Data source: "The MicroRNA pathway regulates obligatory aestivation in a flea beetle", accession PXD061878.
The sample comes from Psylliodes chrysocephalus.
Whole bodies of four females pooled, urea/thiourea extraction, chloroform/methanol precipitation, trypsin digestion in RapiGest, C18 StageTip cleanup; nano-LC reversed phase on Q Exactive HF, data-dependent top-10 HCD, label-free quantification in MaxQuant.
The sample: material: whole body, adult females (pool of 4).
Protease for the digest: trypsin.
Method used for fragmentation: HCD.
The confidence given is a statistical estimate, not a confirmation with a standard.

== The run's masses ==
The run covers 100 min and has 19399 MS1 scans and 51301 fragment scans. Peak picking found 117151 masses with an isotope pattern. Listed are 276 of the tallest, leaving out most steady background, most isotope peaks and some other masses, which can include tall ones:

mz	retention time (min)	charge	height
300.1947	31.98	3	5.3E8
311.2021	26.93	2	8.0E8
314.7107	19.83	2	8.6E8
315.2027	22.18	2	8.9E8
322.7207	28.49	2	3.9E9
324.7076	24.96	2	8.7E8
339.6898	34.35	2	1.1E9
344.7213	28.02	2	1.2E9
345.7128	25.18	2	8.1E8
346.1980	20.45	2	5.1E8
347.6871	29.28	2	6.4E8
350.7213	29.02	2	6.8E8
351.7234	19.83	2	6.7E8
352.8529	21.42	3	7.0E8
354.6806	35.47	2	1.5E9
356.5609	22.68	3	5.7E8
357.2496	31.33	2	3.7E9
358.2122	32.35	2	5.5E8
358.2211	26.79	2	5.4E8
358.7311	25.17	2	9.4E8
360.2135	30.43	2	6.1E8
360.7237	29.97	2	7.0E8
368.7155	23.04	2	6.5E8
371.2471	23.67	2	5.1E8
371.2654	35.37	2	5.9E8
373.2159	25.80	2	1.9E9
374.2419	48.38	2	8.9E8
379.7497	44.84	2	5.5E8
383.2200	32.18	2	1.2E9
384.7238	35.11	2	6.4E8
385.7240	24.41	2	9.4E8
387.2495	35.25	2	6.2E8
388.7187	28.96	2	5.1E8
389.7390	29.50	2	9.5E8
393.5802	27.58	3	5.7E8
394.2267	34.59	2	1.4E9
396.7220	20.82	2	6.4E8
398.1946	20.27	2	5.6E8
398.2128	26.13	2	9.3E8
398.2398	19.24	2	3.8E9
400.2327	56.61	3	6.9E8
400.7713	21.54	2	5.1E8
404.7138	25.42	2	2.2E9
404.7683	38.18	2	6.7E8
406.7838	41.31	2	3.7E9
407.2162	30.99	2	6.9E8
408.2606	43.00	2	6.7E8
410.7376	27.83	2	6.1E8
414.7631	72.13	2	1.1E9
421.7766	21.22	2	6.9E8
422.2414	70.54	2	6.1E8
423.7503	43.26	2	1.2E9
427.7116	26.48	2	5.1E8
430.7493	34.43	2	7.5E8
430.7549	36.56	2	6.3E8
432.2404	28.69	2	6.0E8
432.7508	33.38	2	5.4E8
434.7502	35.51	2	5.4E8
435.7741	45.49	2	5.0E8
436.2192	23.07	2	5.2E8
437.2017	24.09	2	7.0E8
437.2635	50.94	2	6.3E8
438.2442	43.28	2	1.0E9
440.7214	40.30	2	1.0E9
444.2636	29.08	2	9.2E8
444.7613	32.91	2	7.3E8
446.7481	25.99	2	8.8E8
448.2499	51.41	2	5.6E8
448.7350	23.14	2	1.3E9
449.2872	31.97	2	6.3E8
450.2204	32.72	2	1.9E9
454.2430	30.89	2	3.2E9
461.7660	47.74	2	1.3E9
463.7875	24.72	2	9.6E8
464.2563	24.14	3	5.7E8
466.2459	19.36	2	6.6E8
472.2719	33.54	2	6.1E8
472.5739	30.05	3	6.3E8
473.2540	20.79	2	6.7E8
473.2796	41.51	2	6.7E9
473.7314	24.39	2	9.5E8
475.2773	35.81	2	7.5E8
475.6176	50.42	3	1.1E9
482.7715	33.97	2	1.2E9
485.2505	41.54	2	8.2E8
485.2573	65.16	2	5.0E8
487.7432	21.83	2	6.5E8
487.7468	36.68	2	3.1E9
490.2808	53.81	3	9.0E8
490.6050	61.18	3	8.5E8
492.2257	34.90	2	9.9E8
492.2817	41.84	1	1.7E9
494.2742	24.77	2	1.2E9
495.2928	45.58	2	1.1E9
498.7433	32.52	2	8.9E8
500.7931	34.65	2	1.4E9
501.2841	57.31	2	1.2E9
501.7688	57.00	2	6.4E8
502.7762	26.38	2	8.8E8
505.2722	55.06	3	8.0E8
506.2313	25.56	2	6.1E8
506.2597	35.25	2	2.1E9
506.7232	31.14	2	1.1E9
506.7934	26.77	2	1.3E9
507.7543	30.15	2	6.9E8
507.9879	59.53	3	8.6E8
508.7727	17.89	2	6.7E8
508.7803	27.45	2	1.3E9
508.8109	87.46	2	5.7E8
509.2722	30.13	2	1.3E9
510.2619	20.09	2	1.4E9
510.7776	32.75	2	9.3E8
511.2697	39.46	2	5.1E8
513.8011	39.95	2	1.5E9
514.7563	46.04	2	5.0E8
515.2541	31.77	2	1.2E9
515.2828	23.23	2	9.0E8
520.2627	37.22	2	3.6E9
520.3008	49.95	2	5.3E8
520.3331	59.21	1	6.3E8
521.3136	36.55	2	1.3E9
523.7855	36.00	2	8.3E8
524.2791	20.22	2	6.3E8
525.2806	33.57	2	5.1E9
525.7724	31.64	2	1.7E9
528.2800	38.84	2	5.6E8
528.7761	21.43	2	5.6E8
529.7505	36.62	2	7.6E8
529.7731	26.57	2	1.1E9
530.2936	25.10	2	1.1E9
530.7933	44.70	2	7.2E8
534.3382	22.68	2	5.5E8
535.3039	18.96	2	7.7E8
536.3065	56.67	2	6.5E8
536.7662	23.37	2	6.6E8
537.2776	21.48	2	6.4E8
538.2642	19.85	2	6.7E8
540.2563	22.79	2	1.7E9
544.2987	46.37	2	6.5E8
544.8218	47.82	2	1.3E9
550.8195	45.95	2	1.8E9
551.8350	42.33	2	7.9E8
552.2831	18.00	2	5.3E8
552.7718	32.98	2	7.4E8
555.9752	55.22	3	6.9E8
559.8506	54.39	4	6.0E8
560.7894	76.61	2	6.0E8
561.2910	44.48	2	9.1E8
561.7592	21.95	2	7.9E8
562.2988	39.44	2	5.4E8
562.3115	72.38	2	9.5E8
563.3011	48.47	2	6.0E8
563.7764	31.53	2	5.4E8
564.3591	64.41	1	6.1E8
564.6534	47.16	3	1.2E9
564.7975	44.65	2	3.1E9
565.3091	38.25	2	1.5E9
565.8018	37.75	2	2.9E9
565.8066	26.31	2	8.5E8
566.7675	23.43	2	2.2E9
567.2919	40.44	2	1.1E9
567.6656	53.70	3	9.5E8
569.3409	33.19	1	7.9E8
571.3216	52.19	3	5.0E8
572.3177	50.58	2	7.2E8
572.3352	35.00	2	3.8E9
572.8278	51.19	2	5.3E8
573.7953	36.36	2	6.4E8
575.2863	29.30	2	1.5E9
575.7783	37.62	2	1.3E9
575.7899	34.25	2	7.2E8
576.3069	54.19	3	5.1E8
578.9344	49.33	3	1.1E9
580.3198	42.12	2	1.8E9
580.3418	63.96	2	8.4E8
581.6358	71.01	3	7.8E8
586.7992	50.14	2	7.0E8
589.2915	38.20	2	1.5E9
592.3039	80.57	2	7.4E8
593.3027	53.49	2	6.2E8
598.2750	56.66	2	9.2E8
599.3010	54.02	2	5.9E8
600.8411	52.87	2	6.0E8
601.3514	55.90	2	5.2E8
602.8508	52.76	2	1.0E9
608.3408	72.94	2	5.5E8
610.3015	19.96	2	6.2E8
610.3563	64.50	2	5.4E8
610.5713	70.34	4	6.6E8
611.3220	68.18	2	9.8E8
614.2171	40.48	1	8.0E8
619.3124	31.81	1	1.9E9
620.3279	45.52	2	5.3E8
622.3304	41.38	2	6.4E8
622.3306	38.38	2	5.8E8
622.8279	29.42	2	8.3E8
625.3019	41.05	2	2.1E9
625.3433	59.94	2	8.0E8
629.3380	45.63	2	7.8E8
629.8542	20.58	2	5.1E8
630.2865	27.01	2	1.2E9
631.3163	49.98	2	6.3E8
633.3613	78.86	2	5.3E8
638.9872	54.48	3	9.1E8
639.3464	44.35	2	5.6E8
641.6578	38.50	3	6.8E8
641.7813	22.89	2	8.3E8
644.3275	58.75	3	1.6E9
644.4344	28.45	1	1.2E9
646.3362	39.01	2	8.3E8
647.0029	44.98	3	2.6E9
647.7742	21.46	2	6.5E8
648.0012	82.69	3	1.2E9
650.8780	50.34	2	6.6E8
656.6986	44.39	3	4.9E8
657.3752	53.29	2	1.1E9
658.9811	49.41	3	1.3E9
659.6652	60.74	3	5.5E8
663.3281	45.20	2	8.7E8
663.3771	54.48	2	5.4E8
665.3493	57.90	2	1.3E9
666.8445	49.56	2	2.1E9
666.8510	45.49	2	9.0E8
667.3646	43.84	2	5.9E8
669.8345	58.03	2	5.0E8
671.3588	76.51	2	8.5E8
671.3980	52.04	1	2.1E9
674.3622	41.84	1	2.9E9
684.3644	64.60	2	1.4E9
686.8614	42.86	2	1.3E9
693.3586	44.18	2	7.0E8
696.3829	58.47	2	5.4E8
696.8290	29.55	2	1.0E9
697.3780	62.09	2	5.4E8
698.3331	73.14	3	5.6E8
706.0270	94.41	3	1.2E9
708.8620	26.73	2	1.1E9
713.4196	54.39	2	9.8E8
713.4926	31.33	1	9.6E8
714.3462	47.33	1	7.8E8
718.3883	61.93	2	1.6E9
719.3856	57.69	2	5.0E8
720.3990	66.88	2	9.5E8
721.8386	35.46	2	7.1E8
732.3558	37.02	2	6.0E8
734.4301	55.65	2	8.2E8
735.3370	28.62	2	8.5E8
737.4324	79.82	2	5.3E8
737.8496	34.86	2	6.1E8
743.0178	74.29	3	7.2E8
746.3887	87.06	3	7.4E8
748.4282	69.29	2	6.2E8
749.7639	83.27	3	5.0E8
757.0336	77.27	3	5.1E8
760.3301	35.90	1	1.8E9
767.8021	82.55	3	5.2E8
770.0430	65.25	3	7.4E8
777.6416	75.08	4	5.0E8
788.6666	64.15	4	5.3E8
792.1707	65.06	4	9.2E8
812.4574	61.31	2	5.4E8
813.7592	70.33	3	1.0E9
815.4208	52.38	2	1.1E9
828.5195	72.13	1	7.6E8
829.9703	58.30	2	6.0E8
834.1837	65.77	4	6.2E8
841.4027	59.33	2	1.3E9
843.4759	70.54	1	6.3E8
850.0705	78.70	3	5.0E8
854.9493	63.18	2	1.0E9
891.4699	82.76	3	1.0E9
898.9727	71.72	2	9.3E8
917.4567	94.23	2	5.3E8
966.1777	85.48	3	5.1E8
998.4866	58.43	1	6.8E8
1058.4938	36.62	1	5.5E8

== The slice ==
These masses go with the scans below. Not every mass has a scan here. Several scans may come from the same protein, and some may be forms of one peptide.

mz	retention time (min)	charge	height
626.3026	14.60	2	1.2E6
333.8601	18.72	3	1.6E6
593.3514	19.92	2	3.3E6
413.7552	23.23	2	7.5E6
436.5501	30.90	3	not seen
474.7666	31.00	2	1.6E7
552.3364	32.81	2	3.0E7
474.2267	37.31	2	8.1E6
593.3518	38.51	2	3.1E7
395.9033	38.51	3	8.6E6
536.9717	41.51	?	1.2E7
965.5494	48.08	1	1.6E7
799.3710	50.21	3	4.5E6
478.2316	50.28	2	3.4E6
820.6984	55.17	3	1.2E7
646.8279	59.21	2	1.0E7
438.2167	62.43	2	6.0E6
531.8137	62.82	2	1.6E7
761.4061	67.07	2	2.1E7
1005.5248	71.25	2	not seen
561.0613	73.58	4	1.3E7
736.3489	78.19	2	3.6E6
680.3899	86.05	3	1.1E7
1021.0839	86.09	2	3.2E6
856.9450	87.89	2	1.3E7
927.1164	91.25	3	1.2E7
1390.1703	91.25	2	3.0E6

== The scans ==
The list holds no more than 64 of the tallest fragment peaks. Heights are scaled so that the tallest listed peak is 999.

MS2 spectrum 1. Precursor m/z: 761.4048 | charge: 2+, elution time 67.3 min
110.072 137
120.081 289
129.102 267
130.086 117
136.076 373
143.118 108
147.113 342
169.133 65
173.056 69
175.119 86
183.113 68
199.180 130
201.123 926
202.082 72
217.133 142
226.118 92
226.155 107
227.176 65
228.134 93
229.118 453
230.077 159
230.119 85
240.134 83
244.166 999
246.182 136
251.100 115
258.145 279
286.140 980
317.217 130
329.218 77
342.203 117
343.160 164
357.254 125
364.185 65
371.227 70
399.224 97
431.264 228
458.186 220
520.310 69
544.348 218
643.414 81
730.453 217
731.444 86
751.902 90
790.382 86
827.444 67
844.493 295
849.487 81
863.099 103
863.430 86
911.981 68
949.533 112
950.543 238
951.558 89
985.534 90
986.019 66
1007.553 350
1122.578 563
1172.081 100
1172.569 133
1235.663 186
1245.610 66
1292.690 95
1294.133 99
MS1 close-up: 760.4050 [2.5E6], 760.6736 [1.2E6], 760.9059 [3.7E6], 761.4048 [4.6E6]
Peptide call: GDILDYNSVLNAVK via the M+1 peak, 0.99
Source protein: NAD(P)-binding domain-containing protein (PSYICH_LOCUS10499, A0A9P0D0A7)
What each peak is: 147.113 -> y1, 246.182 -> y2, 317.217 -> y3, 431.264 -> y4, 544.348 -> y5, 643.414 -> y6, 730.453 -> y7, 844.493 -> y8, 1007.553 -> y9, 1122.578 -> y10, 1235.663 -> y11, 173.056 -> b2, 286.140 -> b3, 399.224 -> b4, 129.102 -> y1-18, 130.086 -> y1-17, 258.145 -> a3, 371.227 -> a4, 751.902 -> p-18^2, 199.180 -> IL-28 internal, 201.123 -> DI-28 internal, 202.082 -> NS internal, 227.176 -> IL internal, 228.134 -> LN internal, 229.118 -> DI internal, 342.203 -> DIL internal, 136.076 -> imm(Y)

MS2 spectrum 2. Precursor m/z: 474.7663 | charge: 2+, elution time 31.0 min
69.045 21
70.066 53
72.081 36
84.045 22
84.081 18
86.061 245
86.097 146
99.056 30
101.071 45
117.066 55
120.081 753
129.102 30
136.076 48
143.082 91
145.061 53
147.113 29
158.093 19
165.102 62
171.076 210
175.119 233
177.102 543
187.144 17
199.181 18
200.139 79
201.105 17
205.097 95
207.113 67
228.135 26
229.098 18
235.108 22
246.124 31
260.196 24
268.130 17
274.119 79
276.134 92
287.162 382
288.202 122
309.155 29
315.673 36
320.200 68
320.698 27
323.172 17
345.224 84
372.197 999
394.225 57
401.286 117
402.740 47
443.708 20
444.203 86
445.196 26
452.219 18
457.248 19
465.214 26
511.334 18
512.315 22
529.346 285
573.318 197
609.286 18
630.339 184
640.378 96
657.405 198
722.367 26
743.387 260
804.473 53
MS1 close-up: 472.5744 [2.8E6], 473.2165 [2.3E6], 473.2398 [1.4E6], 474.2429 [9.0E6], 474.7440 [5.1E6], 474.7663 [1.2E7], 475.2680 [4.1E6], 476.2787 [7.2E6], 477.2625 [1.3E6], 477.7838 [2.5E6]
Peptide call: GSFQQLIR, 0.99
Source protein: Cytochrome b5-related protein (PSYICH_LOCUS10420, A0A9P0D0U0)
What each peak is: 175.119 -> y1, 288.202 -> y2, 401.286 -> y3, 529.346 -> y4, 657.405 -> y5, 804.473 -> y6, 402.740 -> y6^2, 145.061 -> b2, 158.093 -> y1-17, 511.334 -> y4-18, 512.315 -> y4-17, 640.378 -> y5-17, 394.225 -> y6-17^2, 274.119 -> b3-18, 117.066 -> a2, 84.045 -> imm(Q-17), 86.097 -> imm(L/I), 101.071 -> imm(Q), 120.081 -> imm(F)

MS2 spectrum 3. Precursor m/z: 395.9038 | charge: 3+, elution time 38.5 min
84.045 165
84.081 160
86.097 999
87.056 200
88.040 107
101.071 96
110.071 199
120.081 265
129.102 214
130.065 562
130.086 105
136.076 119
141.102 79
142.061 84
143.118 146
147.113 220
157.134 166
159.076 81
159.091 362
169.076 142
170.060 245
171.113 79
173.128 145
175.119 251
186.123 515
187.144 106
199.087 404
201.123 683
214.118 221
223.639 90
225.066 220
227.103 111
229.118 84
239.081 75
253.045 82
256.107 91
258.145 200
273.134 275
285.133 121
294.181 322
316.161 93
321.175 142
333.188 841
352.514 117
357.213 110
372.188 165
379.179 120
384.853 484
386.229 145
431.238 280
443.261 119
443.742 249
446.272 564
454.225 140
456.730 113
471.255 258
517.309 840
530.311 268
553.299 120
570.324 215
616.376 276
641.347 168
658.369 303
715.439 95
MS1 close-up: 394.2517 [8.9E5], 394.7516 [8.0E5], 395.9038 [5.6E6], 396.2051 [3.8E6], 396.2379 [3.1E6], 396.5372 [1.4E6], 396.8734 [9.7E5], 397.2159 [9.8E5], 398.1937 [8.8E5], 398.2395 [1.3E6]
Peptide call: NVTGVVVAIGTR, 0.99
Source protein: NAD(P)-binding domain-containing protein (PSYICH_LOCUS10499, A0A9P0D0A7)
What each peak is: 175.119 -> y1, 333.188 -> y3, 446.272 -> y4, 223.639 -> y4^2, 517.309 -> y5, 616.376 -> y6, 715.439 -> y7, 214.118 -> b2, 372.188 -> b4, 471.255 -> b5, 570.324 -> b6, 316.161 -> y3-17, 454.225 -> b5-17, 553.299 -> b6-17, 87.056 -> a1, 186.123 -> a2, 443.261 -> a5, 258.145 -> VTG internal, 357.213 -> VTGV internal, 86.097 -> imm(L/I)

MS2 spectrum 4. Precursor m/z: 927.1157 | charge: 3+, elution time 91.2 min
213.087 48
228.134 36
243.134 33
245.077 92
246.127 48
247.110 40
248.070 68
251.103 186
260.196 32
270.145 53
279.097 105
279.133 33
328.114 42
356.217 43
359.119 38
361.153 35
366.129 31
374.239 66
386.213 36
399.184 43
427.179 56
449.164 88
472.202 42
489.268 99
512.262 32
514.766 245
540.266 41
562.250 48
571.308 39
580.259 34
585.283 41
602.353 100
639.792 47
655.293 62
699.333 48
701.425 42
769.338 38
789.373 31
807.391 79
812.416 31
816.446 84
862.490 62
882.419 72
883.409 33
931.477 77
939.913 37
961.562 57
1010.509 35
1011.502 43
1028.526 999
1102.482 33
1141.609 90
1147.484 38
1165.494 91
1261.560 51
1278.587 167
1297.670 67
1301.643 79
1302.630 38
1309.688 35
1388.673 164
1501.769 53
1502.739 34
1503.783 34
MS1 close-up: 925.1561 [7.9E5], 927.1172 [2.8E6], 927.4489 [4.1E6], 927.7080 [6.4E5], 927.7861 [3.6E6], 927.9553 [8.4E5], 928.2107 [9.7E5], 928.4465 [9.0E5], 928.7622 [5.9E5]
Peptide call: DYSTLNLDENLLSC(cam)LPDDVLDNIK, 0.99
Source protein: Uncharacterized protein (PSYICH_LOCUS6562, A0A9P0GDM4)
What each peak is: 260.196 -> y2, 374.239 -> y3, 489.268 -> y4, 602.353 -> y5, 701.425 -> y6, 816.446 -> y7, 931.477 -> y8, 1028.526 -> y9, 514.766 -> y9^2, 1141.609 -> y10, 571.308 -> y10^2, 1301.643 -> y11, 1388.673 -> y12, 1501.769 -> y13, 279.097 -> b2, 366.129 -> b3, 580.259 -> b5, 807.391 -> b7, 1165.494 -> b10, 1278.587 -> b11, 1010.509 -> y9-18, 1011.502 -> y9-17, 449.164 -> b4-18, 562.250 -> b5-18, 789.373 -> b7-18, 1147.484 -> b10-18, 1261.560 -> b11-17, 251.103 -> a2, 213.087 -> PD internal, 228.134 -> LN internal, 245.077 -> DE internal, 248.070 -> SC(cam) internal, 328.114 -> PDD internal, 359.119 -> DEN internal, 361.153 -> LSC(cam) internal, 427.179 -> PDDV internal, 472.202 -> NLDE internal, 540.266 -> PDDVL internal, 655.293 -> PDDVLD internal

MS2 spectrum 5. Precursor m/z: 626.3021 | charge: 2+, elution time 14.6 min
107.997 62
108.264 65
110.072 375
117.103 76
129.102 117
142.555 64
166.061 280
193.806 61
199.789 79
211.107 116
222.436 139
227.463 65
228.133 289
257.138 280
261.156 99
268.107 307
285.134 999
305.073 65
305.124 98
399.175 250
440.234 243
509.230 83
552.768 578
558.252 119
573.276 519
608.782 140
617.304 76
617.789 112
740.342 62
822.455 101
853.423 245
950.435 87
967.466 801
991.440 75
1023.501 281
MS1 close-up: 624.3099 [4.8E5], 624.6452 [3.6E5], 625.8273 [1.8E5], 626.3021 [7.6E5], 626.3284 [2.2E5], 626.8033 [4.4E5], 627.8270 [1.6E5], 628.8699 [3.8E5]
Peptide call: FHNLNADHQR, 0.99
Source protein: NAD(P)-binding domain-containing protein (PSYICH_LOCUS10499, A0A9P0D0A7)
What each peak is: 440.234 -> y3, 740.342 -> y6, 853.423 -> y7, 967.466 -> y8, 552.768 -> y9^2, 285.134 -> b2, 399.175 -> b3, 950.435 -> y8-17, 257.138 -> a2, 617.789 -> p-17^2, 228.133 -> NL internal, 110.072 -> imm(H)

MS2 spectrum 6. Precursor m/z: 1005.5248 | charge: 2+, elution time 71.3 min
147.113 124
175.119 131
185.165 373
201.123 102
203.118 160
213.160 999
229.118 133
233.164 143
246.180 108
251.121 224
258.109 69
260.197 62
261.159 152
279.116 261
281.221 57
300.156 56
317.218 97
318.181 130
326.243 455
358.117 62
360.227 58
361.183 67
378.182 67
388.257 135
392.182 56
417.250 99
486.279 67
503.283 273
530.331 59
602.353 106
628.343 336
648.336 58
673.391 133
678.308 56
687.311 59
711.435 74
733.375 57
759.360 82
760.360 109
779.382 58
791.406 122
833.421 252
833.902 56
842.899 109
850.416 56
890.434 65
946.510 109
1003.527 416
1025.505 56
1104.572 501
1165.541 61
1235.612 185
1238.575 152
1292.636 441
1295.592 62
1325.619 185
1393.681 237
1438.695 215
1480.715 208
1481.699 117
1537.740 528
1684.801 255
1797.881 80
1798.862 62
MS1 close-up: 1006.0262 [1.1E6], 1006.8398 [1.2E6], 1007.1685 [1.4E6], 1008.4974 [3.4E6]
Peptide call: IVIFGSTGMTGLC(cam)AVDAAVK, 0.99
Source protein: NAD(P)-binding domain-containing protein (PSYICH_LOCUS10499, A0A9P0D0A7)
What each peak is: 147.113 -> y1, 246.180 -> y2, 317.218 -> y3, 388.257 -> y4, 503.283 -> y5, 602.353 -> y6, 673.391 -> y7, 833.421 -> y8, 946.510 -> y9, 1003.527 -> y10, 1104.572 -> y11, 1235.612 -> y12, 1292.636 -> y13, 1393.681 -> y14, 1480.715 -> y15, 1537.740 -> y16, 1684.801 -> y17, 842.899 -> y17^2, 1797.881 -> y18, 213.160 -> b2, 326.243 -> b3, 530.331 -> b5, 760.360 -> y16-18^2, 833.902 -> y17-18^2, 890.434 -> y18-18^2, 185.165 -> a2, 233.164 -> IF-28 internal, 258.109 -> DAA internal, 261.159 -> IF internal, 318.181 -> IFG internal, 360.227 -> VIF internal, 417.250 -> VIFG internal

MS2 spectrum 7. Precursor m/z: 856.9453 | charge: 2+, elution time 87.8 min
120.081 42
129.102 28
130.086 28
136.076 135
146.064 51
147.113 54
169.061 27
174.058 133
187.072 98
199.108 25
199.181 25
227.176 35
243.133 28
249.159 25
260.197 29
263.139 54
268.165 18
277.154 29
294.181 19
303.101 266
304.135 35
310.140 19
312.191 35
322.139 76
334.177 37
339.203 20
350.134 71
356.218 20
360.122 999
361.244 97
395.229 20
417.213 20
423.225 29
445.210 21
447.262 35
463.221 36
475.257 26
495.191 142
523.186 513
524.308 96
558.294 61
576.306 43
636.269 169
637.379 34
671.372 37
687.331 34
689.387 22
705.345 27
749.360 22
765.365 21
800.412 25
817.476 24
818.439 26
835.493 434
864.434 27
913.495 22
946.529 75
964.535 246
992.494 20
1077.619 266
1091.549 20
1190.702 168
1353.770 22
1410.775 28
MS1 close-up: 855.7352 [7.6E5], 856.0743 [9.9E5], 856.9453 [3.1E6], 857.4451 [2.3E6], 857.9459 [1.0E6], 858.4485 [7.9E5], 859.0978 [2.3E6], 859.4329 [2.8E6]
Peptide call: (ac)-MEGYLLEPTLYTIK, 0.99
Source protein: Coatomer subunit zeta (PSYICH_LOCUS2303, A0A9P0CNB2)
What each peak is: 147.113 -> y1, 260.197 -> y2, 361.244 -> y3, 524.308 -> y4, 835.493 -> y7, 964.535 -> y8, 1077.619 -> y9, 1190.702 -> y10, 1353.770 -> y11, 174.058 -> b1, 303.101 -> b2, 360.122 -> b3, 523.186 -> b4, 636.269 -> b5, 749.360 -> b6, 129.102 -> y1-18, 130.086 -> y1-17, 817.476 -> y7-18, 946.529 -> y8-18, 146.064 -> a1, 495.191 -> a4, 169.061 -> EG-18 internal, 187.072 -> EG internal, 199.108 -> PT internal, 199.181 -> LL-28 internal, 227.176 -> LL internal, 243.133 -> LE internal, 249.159 -> YL-28 internal, 277.154 -> YL internal, 294.181 -> PTL-18 internal, 312.191 -> PTL internal, 334.177 -> GYL internal, 350.134 -> EGY internal, 356.218 -> LLE internal, 447.262 -> GYLL internal, 463.221 -> EGYL internal, 475.257 -> PTLY internal, 576.306 -> PTLYT internal, 689.387 -> PTLYTI internal, 136.076 -> imm(Y)

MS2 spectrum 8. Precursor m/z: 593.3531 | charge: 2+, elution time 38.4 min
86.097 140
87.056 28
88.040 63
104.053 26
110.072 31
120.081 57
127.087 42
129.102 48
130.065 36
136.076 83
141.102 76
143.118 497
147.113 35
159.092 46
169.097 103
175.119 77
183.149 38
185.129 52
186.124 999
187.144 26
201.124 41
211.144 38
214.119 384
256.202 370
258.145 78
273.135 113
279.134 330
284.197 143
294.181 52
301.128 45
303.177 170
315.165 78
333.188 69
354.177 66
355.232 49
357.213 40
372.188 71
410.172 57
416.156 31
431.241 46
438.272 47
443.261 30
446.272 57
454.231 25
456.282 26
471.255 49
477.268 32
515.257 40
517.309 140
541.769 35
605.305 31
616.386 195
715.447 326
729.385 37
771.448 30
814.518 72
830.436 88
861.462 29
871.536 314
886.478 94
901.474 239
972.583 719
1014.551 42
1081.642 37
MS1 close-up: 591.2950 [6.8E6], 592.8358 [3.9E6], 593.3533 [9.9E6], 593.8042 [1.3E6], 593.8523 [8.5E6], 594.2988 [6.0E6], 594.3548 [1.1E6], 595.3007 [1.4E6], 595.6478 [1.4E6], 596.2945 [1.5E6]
The same neutral mass as scan 3, in a different charge state and at about the same time. Shared peaks include that scan's b2, b4, b5, y1, y3, y4, y5 and y7.
Peptide call: NVTGVVVAIGTR, 0.99
Source protein: NAD(P)-binding domain-containing protein (PSYICH_LOCUS10499, A0A9P0D0A7)
What each peak is: 175.119 -> y1, 333.188 -> y3, 446.272 -> y4, 517.309 -> y5, 715.447 -> y7, 814.518 -> y8, 871.536 -> y9, 972.583 -> y10, 214.119 -> b2, 315.165 -> b3, 372.188 -> b4, 471.255 -> b5, 354.177 -> b4-18, 454.231 -> b5-17, 87.056 -> a1, 186.124 -> a2, 443.261 -> a5, 185.129 -> AI internal, 201.124 -> VT internal, 258.145 -> VTG internal, 284.197 -> VAI internal, 355.232 -> GVVV internal, 357.213 -> VTGV internal, 86.097 -> imm(L/I)

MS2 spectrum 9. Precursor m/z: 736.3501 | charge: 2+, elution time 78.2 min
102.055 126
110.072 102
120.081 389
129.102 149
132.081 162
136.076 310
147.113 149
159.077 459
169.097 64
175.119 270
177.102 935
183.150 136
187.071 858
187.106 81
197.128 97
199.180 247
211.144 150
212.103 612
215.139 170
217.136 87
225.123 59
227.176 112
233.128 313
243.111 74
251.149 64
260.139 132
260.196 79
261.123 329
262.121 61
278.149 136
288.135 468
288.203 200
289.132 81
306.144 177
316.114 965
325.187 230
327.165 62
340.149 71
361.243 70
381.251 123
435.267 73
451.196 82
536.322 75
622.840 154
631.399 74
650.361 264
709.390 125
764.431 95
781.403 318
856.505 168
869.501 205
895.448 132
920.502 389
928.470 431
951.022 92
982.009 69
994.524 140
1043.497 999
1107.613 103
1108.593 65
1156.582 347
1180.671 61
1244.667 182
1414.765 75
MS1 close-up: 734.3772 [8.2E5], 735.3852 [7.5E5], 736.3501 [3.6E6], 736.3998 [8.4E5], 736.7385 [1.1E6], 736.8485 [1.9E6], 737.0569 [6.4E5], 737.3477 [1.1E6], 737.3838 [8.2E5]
Peptide call: DAEIDFMNTFIR, 0.99
Source protein: Alanyl-transfer RNA synthetases family profile domain-containing protein (PSYICH_LOCUS15331, A0A9P0DF12)
What each peak is: 175.119 -> y1, 288.203 -> y2, 435.267 -> y3, 536.322 -> y4, 650.361 -> y5, 781.403 -> y6, 928.470 -> y7, 1043.497 -> y8, 1156.582 -> y9, 187.071 -> b2, 316.114 -> b3, 159.077 -> a2, 102.055 -> imm(E), 120.081 -> imm(F)

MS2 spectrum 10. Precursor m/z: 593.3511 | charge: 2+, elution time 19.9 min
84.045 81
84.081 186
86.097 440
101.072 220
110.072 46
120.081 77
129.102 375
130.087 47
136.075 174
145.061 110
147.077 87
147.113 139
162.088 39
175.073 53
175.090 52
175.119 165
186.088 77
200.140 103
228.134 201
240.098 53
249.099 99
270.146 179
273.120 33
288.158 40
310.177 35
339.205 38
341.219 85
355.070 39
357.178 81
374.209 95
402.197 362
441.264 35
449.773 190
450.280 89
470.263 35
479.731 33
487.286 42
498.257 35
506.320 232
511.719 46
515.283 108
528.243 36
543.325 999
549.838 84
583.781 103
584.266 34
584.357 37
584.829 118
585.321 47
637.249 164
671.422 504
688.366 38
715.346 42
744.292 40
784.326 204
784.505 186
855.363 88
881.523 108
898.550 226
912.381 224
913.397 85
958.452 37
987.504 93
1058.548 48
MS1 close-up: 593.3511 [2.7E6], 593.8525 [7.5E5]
Peptide call: SSLNIKPVATR, 0.99
Source protein: Cytochrome b5-related protein (PSYICH_LOCUS10420, A0A9P0D0U0)
What each peak is: 175.119 -> y1, 543.325 -> y5, 671.422 -> y6, 784.505 -> y7, 898.550 -> y8, 449.773 -> y8^2, 506.320 -> y9^2, 549.838 -> y10^2, 175.073 -> b2, 288.158 -> b3, 402.197 -> b4, 515.283 -> b5, 881.523 -> y8-17, 441.264 -> y8-17^2, 270.146 -> b3-18, 498.257 -> b5-17, 147.077 -> a2, 487.286 -> a5, 200.140 -> LN-28 internal, 228.134 -> LN internal, 341.219 -> LNI internal, 84.081 -> imm(K-17), 86.097 -> imm(L/I)

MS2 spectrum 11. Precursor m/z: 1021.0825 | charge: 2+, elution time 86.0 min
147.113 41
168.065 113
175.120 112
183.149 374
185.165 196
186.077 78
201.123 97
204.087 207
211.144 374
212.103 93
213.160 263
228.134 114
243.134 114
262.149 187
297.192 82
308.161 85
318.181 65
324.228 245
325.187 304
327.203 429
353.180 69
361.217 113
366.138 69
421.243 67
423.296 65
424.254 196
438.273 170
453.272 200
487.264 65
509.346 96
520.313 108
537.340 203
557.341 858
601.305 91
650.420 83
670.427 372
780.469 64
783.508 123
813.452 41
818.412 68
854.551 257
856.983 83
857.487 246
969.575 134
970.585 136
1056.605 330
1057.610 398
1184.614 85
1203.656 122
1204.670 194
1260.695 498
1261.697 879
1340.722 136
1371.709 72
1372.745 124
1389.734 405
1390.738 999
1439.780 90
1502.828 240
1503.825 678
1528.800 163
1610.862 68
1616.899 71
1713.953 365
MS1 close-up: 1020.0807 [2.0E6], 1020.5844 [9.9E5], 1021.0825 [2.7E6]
Peptide call: VLNPIIEGFSDAILPVVSR via the M+2 peak, 0.99
Source protein: EGF-like domain-containing protein (PSYICH_LOCUS15298, A0A9P0GMN0)
What each peak is: 175.120 -> y1, 262.149 -> y2, 361.217 -> y3, 557.341 -> y5, 670.427 -> y6, 783.508 -> y7, 854.551 -> y8, 969.575 -> y9, 1056.605 -> y10, 1203.656 -> y11, 1260.695 -> y12, 1389.734 -> y13, 1502.828 -> y14, 856.983 -> y16^2, 213.160 -> b2, 327.203 -> b3, 424.254 -> b4, 537.340 -> b5, 650.420 -> b6, 1371.709 -> y13-18, 520.313 -> b5-17, 185.165 -> a2, 509.346 -> a5, 324.228 -> PII internal, 325.187 -> LNP internal, 423.296 -> ILPV internal, 438.273 -> LNPI internal, 453.272 -> PIIE internal, 857.487 -> y16^2 iso1, 970.585 -> y9 iso1, 1057.610 -> y10 iso1, 1261.697 -> y12 iso1, 1390.738 -> y13 iso1, 1503.825 -> y14 iso1

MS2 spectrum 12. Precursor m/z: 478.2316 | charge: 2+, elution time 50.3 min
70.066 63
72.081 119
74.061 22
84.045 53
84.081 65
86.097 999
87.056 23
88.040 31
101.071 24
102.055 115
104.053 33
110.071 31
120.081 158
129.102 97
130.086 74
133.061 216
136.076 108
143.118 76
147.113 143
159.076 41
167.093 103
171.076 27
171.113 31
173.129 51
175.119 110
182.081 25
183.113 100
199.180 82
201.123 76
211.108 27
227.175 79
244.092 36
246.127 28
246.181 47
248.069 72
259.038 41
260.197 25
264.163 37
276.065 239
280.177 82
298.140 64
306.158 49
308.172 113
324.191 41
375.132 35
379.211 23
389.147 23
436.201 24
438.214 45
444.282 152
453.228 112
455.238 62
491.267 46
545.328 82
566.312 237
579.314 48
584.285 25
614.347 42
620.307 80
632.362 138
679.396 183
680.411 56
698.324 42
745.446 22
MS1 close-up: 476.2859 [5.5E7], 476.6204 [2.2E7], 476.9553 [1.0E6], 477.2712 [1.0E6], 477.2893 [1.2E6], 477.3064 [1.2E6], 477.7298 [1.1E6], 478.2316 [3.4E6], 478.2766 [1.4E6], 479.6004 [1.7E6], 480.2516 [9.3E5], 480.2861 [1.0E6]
Peptide call: no reliable match

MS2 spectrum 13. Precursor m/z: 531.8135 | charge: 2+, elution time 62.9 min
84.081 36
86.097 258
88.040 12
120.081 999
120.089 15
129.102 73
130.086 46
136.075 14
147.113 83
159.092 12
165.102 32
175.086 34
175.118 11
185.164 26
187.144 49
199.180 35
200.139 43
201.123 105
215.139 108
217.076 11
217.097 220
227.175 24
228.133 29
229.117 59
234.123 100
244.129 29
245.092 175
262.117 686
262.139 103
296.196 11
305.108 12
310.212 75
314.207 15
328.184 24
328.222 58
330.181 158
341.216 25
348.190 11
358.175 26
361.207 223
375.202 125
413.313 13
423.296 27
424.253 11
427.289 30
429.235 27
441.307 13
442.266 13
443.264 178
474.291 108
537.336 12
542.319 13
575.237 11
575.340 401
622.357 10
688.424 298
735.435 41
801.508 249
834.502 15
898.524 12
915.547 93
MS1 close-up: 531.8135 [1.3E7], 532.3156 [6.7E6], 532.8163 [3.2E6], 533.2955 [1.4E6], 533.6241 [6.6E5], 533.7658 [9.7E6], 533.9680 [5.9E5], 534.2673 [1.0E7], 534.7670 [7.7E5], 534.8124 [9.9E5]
Peptide call: FNLLTIVDK, 0.99
Source protein: Uncharacterized protein (PSYICH_LOCUS6562, A0A9P0GDM4)
What each peak is: 147.113 -> y1, 262.139 -> y2, 361.207 -> y3, 474.291 -> y4, 575.340 -> y5, 688.424 -> y6, 801.508 -> y7, 915.547 -> y8, 262.117 -> b2, 375.202 -> b3, 129.102 -> y1-18, 130.086 -> y1-17, 244.129 -> y2-18, 898.524 -> y8-17, 245.092 -> b2-17, 358.175 -> b3-17, 234.123 -> a2, 187.144 -> LT-28 internal, 199.180 -> LL-28 internal, 200.139 -> NL-28 internal, 215.139 -> LT internal, 227.175 -> LL internal, 228.133 -> NL internal, 296.196 -> TIV-18 internal, 310.212 -> LLT-18 internal, 314.207 -> TIV internal, 328.184 -> IVD internal, 328.222 -> LLT internal, 341.216 -> NLL internal, 427.289 -> LTIV internal, 429.235 -> TIVD internal, 441.307 -> LLTI internal, 442.266 -> NLLT internal, 84.081 -> imm(K-17), 86.097 -> imm(L/I), 88.040 -> imm(D), 120.081 -> imm(F)

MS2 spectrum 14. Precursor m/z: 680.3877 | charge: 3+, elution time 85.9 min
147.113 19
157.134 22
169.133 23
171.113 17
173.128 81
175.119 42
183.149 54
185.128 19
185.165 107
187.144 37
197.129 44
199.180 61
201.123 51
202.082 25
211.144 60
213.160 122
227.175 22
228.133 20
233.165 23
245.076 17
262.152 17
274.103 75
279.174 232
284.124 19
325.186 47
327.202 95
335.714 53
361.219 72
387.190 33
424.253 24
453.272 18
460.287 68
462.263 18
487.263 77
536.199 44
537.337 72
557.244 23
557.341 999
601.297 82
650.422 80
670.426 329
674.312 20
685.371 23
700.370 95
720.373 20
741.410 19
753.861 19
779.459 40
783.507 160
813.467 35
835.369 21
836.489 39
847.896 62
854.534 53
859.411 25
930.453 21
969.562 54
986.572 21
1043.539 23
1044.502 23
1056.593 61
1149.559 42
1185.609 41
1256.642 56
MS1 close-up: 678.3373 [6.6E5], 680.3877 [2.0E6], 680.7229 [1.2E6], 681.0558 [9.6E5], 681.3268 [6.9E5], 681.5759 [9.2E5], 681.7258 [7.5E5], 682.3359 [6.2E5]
Peptide call: VLNPIIEGFSDAILPVVSR, 0.99
Source protein: EGF-like domain-containing protein (PSYICH_LOCUS15298, A0A9P0GMN0)
What each peak is: 175.119 -> y1, 262.152 -> y2, 361.219 -> y3, 460.287 -> y4, 557.341 -> y5, 279.174 -> y5^2, 670.426 -> y6, 335.714 -> y6^2, 783.507 -> y7, 854.534 -> y8, 969.562 -> y9, 1056.593 -> y10, 213.160 -> b2, 327.202 -> b3, 424.253 -> b4, 537.337 -> b5, 650.422 -> b6, 779.459 -> b7, 836.489 -> b8, 1185.609 -> b11, 1256.642 -> b12, 185.165 -> a2, 157.134 -> AI-28 internal, 169.133 -> PV-28 internal, 183.149 -> PI-28 internal, 185.128 -> AI internal, 197.129 -> PV internal, 199.180 -> II-28 internal, 211.144 -> PI internal, 227.175 -> II internal, 228.133 -> LN internal, 274.103 -> SDA internal, 325.186 -> LNP internal, 453.272 -> PIIE internal

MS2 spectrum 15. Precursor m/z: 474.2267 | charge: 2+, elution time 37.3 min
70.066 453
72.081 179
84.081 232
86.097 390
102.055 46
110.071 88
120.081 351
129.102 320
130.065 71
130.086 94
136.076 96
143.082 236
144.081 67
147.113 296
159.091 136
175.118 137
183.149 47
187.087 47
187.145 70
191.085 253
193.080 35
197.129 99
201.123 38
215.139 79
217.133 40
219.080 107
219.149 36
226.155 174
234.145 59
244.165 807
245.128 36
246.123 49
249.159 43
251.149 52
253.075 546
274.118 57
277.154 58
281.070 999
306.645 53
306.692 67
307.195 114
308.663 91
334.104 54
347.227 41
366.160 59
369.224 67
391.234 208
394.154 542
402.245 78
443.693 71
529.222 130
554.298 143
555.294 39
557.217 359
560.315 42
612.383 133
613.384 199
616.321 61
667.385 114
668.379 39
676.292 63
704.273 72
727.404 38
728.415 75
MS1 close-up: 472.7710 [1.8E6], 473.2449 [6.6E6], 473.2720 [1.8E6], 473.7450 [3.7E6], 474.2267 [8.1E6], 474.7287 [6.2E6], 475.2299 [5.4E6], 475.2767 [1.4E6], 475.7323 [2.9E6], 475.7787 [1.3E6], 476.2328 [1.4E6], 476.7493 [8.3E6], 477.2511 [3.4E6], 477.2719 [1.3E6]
Peptide call: C(pyrocam)HLYFPK, 0.75 / something unlisted, 0.25
Source protein: E2 ubiquitin-conjugating enzyme (PSYICH_LOCUS8552, A0A9P0GG10), if the peptide is right
What each peak is: 147.113 -> y1, 244.165 -> y2, 391.234 -> y3, 554.298 -> y4, 667.385 -> y5, 281.070 -> b2, 394.154 -> b3, 557.217 -> b4, 129.102 -> y1-18, 130.086 -> y1-17, 226.155 -> y2-18, 253.075 -> a2, 366.160 -> a3, 529.222 -> a4, 217.133 -> FP-28 internal, 245.128 -> FP internal, 249.159 -> LY-28 internal, 251.149 -> HL internal, 277.154 -> LY internal, 70.066 -> imm(P), 84.081 -> imm(K-17), 86.097 -> imm(L/I), 110.071 -> imm(H), 120.081 -> imm(F), 136.076 -> imm(Y)

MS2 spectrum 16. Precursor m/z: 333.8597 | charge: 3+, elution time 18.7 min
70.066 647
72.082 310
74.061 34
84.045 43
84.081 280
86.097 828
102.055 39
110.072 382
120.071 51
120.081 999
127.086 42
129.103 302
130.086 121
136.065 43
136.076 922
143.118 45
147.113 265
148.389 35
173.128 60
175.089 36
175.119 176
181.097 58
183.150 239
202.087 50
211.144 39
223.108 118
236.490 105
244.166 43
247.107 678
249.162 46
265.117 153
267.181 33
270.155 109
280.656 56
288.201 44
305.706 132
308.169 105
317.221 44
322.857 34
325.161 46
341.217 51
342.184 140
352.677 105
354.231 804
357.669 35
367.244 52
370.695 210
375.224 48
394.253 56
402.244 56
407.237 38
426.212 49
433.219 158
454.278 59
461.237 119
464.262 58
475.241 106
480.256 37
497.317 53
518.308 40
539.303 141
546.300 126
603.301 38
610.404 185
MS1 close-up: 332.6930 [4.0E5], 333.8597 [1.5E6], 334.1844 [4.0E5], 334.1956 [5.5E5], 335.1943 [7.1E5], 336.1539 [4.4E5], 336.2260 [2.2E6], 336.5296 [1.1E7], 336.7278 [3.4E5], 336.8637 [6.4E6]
Peptide call: EYPLRPPK, 0.99
Source protein: E2 ubiquitin-conjugating enzyme (PSYICH_LOCUS8552, A0A9P0GG10)
What each peak is: 147.113 -> y1, 74.061 -> y1^2, 244.166 -> y2, 341.217 -> y3, 497.317 -> y4, 249.162 -> y4^2, 610.404 -> y5, 305.706 -> y5^2, 354.231 -> y6^2, 236.490 -> y6^3, 129.103 -> y1-18, 130.086 -> y1-17, 102.055 -> a1, 265.117 -> a2, 183.150 -> PL-28 internal, 211.144 -> PL internal, 367.244 -> PLR internal, 70.066 -> imm(P), 84.045 -> imm(E-18), 84.081 -> imm(K-17), 86.097 -> imm(L/I), 136.076 -> imm(Y)

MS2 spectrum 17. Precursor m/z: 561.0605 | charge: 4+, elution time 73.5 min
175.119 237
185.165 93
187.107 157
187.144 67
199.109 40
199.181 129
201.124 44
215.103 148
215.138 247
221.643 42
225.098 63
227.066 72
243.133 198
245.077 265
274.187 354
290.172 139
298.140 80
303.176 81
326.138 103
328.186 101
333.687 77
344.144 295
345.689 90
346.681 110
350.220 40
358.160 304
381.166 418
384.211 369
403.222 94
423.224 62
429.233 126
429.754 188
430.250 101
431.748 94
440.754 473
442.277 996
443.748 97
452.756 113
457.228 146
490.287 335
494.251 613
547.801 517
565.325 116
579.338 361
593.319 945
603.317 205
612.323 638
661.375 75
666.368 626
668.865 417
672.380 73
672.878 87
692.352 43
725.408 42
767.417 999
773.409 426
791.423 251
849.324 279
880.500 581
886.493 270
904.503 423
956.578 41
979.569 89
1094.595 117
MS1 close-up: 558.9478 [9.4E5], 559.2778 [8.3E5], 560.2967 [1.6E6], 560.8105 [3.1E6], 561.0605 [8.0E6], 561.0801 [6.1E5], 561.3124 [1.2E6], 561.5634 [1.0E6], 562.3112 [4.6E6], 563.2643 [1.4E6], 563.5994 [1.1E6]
Peptide call: GWHIVPTIIEDVLTSHPAVR via the M+1 peak, 0.99
Source protein: Luciferin 4-monooxygenase (PSYICH_LOCUS6318, A0A9P0GC16)
What each peak is: 175.119 -> y1, 274.187 -> y2, 442.277 -> y4, 221.643 -> y4^2, 579.338 -> y5, 290.172 -> y5^2, 666.368 -> y6, 333.687 -> y6^2, 767.417 -> y7, 384.211 -> y7^2, 880.500 -> y8, 440.754 -> y8^2, 979.569 -> y9, 490.287 -> y9^2, 1094.595 -> y10, 547.801 -> y10^2, 612.323 -> y11^2, 668.865 -> y12^2, 725.408 -> y13^2, 381.166 -> b3, 494.251 -> b4, 593.319 -> b5, 345.689 -> b6^2, 791.423 -> b7, 904.503 -> b8, 452.756 -> b8^2, 431.748 -> y8-18^2, 603.317 -> y11-18^2, 773.409 -> b7-18, 886.493 -> b8-18, 443.748 -> b8-18^2, 565.325 -> a5, 187.107 -> DV-28 internal, 187.144 -> TI-28 internal, 199.109 -> PT internal, 215.103 -> DV internal, 215.138 -> TI internal, 225.098 -> SH internal, 227.066 -> ED-18 internal, 243.133 -> IE internal, 245.077 -> ED internal, 328.186 -> DVL internal, 344.144 -> EDV internal, 350.220 -> HIV internal, 358.160 -> IED internal, 429.233 -> DVLT internal, 457.228 -> IEDV internal

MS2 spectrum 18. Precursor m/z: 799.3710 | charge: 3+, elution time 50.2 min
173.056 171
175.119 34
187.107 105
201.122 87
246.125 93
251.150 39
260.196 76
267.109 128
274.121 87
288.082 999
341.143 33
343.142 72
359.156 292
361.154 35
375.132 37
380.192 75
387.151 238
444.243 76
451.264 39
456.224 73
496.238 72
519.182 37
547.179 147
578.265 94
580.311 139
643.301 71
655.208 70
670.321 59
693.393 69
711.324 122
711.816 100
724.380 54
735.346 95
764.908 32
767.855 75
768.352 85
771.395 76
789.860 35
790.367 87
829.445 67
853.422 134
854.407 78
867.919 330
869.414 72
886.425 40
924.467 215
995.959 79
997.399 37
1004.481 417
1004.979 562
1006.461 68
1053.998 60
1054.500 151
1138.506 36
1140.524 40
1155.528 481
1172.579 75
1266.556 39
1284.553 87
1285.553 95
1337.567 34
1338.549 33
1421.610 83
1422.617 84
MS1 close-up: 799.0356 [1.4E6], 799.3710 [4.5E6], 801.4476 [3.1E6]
Peptide call: N(deam)GDVC(cam)ISILHEPGDDKFGYEK via the M+2 peak, 0.90
Source protein: E2 ubiquitin-conjugating enzyme (PSYICH_LOCUS8552, A0A9P0GG10)
What each peak is: 496.238 -> y4, 643.301 -> y5, 771.395 -> y6, 886.425 -> y7, 1155.528 -> y10, 578.265 -> y10^2, 1284.553 -> y11, 1421.610 -> y12, 711.324 -> y12^2, 767.855 -> y13^2, 867.919 -> y15^2, 924.467 -> y16^2, 1004.481 -> y17^2, 1053.998 -> y18^2, 173.056 -> b2, 288.082 -> b3, 387.151 -> b4, 547.179 -> b5, 869.414 -> y7-17, 1138.506 -> y10-17, 1266.556 -> y11-18, 995.959 -> y17-17^2, 359.156 -> a4, 519.182 -> a5, 201.122 -> IS internal, 246.125 -> C(cam)I-28 internal, 251.150 -> LH internal, 267.109 -> HE internal, 274.121 -> C(cam)I internal, 343.142 -> C(cam)IS-18 internal, 361.154 -> C(cam)IS internal, 375.132 -> DVC(cam) internal, 380.192 -> LHE internal, 451.264 -> SILH internal, 768.352 -> y13^2 iso1, 1004.979 -> y17^2 iso1, 1054.500 -> y18^2 iso1, 1285.553 -> y11 iso1, 1422.617 -> y12 iso1

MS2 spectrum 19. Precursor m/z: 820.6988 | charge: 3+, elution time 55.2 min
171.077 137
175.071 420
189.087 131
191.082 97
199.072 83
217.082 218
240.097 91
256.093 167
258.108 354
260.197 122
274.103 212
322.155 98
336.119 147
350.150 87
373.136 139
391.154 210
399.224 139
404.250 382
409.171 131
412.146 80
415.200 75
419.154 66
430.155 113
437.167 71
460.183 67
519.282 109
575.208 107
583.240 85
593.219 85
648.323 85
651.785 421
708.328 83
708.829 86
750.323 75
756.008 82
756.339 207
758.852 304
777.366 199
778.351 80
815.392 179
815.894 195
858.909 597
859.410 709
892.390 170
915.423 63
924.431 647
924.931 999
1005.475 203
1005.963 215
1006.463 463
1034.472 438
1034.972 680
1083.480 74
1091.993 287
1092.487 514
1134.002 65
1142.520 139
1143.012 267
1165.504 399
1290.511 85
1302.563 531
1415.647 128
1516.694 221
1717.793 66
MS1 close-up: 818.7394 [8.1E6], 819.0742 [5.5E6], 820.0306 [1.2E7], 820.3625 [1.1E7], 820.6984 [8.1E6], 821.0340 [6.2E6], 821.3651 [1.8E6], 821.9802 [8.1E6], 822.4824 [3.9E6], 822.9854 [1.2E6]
Peptide call: unknown
Part of the spectrum fits: SSTDGYMSITIHC(cam)LDEEDGSLK, 3+, precursor 820.03. Ions: 175.071 -> b2, 260.197 -> y2, 404.250 -> y4, 648.323 -> y6, 777.366 -> y7, 892.390 -> y8, 1005.475 -> y9, 1165.504 -> y10, 1302.563 -> y11, 1415.647 -> y12, 1516.694 -> y13

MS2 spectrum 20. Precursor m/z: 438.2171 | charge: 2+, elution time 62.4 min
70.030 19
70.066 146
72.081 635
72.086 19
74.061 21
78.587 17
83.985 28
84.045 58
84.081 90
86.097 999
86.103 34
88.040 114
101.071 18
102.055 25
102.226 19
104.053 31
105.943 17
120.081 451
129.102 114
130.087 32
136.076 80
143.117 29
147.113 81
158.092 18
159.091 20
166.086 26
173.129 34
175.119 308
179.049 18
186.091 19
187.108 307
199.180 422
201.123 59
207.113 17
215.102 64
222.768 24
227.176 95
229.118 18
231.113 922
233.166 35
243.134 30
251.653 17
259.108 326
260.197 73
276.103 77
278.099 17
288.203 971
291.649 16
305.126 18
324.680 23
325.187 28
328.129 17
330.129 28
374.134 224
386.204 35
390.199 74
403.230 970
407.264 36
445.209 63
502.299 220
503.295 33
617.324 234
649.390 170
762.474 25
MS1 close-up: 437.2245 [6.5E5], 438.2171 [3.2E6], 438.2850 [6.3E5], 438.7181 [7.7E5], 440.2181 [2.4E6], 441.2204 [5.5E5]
Peptide call: (pyro)-QFDVDLR, 0.99
Source protein: Cytochrome b5-related protein (PSYICH_LOCUS10420, A0A9P0D0U0)
What each peak is: 175.119 -> y1, 288.203 -> y2, 403.230 -> y3, 502.299 -> y4, 251.653 -> y4^2, 617.324 -> y5, 259.108 -> b2, 374.134 -> b3, 158.092 -> y1-17, 386.204 -> y3-17, 84.045 -> a1, 231.113 -> a2, 187.108 -> DV-28 internal, 201.123 -> DL-28 internal, 215.102 -> DV internal, 229.118 -> DL internal, 330.129 -> DVD internal, 72.081 -> imm(V), 86.097 -> imm(L/I), 88.040 -> imm(D), 101.071 -> imm(Q), 120.081 -> imm(F)

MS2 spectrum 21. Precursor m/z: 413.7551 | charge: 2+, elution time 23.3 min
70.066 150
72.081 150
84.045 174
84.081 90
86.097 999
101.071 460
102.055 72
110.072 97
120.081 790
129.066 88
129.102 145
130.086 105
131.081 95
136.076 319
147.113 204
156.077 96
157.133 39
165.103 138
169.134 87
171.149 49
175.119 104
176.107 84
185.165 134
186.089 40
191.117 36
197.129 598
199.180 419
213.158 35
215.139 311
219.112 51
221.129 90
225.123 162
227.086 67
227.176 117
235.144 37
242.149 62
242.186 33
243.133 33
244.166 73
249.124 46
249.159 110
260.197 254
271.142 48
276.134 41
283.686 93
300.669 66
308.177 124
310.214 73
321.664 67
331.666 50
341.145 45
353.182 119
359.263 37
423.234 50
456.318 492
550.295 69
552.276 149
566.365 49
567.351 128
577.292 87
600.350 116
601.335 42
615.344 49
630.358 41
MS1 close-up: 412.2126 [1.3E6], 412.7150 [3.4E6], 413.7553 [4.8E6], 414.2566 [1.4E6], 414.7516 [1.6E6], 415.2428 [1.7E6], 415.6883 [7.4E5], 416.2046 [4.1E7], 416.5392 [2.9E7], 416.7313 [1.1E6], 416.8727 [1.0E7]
Peptide call: EIQPVLK, 0.98
Source protein: Cytochrome b5-related protein (PSYICH_LOCUS10420, A0A9P0D0U0)
What each peak is: 147.113 -> y1, 260.197 -> y2, 359.263 -> y3, 456.318 -> y4, 243.133 -> b2, 129.102 -> y1-18, 130.086 -> y1-17, 242.186 -> y2-18, 567.351 -> y5-17, 225.123 -> b2-18, 353.182 -> b3-18, 102.055 -> a1, 215.139 -> a2, 310.214 -> PVL internal, 70.066 -> imm(P), 72.081 -> imm(V), 84.045 -> imm(E-18), 84.081 -> imm(K-17), 86.097 -> imm(L/I), 101.071 -> imm(Q)

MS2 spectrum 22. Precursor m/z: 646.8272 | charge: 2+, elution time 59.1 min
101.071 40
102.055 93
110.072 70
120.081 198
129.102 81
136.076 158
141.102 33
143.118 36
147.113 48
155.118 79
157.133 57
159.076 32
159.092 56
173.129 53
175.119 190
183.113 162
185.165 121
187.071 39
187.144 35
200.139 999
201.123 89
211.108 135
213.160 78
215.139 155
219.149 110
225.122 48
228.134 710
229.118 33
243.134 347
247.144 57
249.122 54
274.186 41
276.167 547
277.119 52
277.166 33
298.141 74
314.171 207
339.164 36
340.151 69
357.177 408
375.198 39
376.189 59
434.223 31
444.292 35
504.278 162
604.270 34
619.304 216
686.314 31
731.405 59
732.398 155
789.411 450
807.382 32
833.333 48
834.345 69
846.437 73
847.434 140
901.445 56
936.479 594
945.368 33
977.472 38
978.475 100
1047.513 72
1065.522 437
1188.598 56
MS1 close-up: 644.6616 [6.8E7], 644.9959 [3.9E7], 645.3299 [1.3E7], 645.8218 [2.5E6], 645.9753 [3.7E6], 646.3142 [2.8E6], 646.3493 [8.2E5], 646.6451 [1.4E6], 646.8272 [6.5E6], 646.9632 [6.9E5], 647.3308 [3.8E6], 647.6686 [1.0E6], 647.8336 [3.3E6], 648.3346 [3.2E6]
Peptide call: NLEFGIDLDTR, 0.99
Source protein: ATP-binding cassette sub-family F member 2 (PSYICH_LOCUS14820, A0A9P0GHY1)
What each peak is: 175.119 -> y1, 276.167 -> y2, 504.278 -> y4, 619.304 -> y5, 789.411 -> y7, 936.479 -> y8, 1065.522 -> y9, 228.134 -> b2, 357.177 -> b3, 1047.513 -> y9-18, 211.108 -> b2-17, 339.164 -> b3-18, 340.151 -> b3-17, 200.139 -> a2, 201.123 -> ID-28 internal, 215.139 -> LE-28 internal, 225.122 -> LE-18 internal, 229.118 -> ID internal, 243.134 -> LE internal, 249.122 -> EF-28 internal, 277.119 -> EF internal, 102.055 -> imm(E), 120.081 -> imm(F)

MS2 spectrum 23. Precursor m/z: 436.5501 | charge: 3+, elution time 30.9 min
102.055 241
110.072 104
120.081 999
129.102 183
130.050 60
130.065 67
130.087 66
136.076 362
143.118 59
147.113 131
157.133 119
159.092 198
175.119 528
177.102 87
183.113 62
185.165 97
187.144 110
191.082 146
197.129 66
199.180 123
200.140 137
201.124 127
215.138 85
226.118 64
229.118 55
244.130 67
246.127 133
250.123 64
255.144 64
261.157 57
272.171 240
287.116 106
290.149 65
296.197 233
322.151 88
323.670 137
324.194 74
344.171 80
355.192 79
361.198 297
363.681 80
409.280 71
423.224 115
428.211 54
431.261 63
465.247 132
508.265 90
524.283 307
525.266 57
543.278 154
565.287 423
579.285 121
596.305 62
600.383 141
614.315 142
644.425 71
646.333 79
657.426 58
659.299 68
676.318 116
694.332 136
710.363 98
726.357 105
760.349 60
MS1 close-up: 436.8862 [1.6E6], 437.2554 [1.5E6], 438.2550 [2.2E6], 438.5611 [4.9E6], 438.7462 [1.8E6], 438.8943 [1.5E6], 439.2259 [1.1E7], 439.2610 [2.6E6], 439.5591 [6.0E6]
Peptide call: KDIEGAEGFWR, 0.99
Source protein: Cytochrome b5-related protein (PSYICH_LOCUS10420, A0A9P0D0U0)
What each peak is: 175.119 -> y1, 361.198 -> y2, 508.265 -> y3, 565.287 -> y4, 694.332 -> y5, 244.130 -> b2, 543.278 -> b5, 614.315 -> b6, 344.171 -> y2-17, 246.127 -> y3-17^2, 676.318 -> y5-18, 226.118 -> b2-18, 525.266 -> b5-18, 596.305 -> b6-18, 102.055 -> imm(E), 120.081 -> imm(F), 159.092 -> imm(W)

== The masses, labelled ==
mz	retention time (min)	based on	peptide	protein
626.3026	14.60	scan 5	FHNLNADHQR	NAD(P)-binding domain-containing protein (A0A9P0D0A7)
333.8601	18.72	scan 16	EYPLRPPK	E2 ubiquitin-conjugating enzyme (A0A9P0GG10)
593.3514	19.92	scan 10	SSLNIKPVATR	Cytochrome b5-related protein (A0A9P0D0U0)
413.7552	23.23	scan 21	EIQPVLK	Cytochrome b5-related protein (A0A9P0D0U0)
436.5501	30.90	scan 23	KDIEGAEGFWR	Cytochrome b5-related protein (A0A9P0D0U0)
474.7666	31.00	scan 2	GSFQQLIR	Cytochrome b5-related protein (A0A9P0D0U0)
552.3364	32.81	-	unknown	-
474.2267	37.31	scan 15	C(pyrocam)HLYFPK (uncertain)	E2 ubiquitin-conjugating enzyme (A0A9P0GG10), if the peptide is right
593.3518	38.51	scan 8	NVTGVVVAIGTR	NAD(P)-binding domain-containing protein (A0A9P0D0A7)
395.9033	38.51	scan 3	NVTGVVVAIGTR	NAD(P)-binding domain-containing protein (A0A9P0D0A7)
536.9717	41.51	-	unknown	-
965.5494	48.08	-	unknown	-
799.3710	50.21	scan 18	N(deam)GDVC(cam)ISILHEPGDDKFGYEK via the M+2 peak	E2 ubiquitin-conjugating enzyme (A0A9P0GG10)
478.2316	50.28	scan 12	unknown	-
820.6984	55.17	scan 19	unknown	-
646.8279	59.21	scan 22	NLEFGIDLDTR	ATP-binding cassette sub-family F member 2 (A0A9P0GHY1)
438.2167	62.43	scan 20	(pyro)-QFDVDLR	Cytochrome b5-related protein (A0A9P0D0U0)
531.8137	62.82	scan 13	FNLLTIVDK	Uncharacterized protein (A0A9P0GDM4)
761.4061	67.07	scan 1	GDILDYNSVLNAVK via the M+1 peak	NAD(P)-binding domain-containing protein (A0A9P0D0A7)
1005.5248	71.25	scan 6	IVIFGSTGMTGLC(cam)AVDAAVK	NAD(P)-binding domain-containing protein (A0A9P0D0A7)
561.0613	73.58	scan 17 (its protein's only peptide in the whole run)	GWHIVPTIIEDVLTSHPAVR via the M+1 peak	Luciferin 4-monooxygenase (A0A9P0GC16) (rests on one peptide)
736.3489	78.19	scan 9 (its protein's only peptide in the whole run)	DAEIDFMNTFIR	Alanyl-transfer RNA synthetases family profile domain-containing protein (A0A9P0DF12) (rests on one peptide)
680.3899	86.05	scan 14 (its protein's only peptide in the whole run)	VLNPIIEGFSDAILPVVSR	EGF-like domain-containing protein (A0A9P0GMN0) (rests on one peptide)
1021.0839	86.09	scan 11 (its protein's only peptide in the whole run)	VLNPIIEGFSDAILPVVSR via the M+2 peak	EGF-like domain-containing protein (A0A9P0GMN0) (rests on one peptide)
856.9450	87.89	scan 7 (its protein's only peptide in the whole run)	(ac)-MEGYLLEPTLYTIK	Coatomer subunit zeta (A0A9P0CNB2) (rests on one peptide)
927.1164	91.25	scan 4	DYSTLNLDENLLSC(cam)LPDDVLDNIK	Uncharacterized protein (A0A9P0GDM4)
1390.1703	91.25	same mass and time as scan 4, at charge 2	DYSTLNLDENLLSC(cam)LPDDVLDNIK	Uncharacterized protein (A0A9P0GDM4)

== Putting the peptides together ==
- Scans 1, 3, 5, 6 and 8: 4 peptides of NAD(P)-binding domain-containing protein (PSYICH_LOCUS10499, A0A9P0D0A7). These scans cover residues 4-23, 51-76 and 123-132 of its 204 residues.
- Scans 2, 10, 20, 21 and 23: 5 peptides of Cytochrome b5-related protein (PSYICH_LOCUS10420, A0A9P0D0U0). These scans cover residues 11-21, 37-47, 124-130, 402-408 and 418-425 of its 441 residues.
- Scans 4 and 13: 2 peptides of Uncharacterized protein (PSYICH_LOCUS6562, A0A9P0GDM4). These scans cover residues 185-193 and 251-274 of its 325 residues.
- Scans 16 and 18: 2 peptides of E2 ubiquitin-conjugating enzyme (PSYICH_LOCUS8552, A0A9P0GG10). These scans cover residues 64-71 and 86-106 of its 169 residues. Scan 15 may belong here too.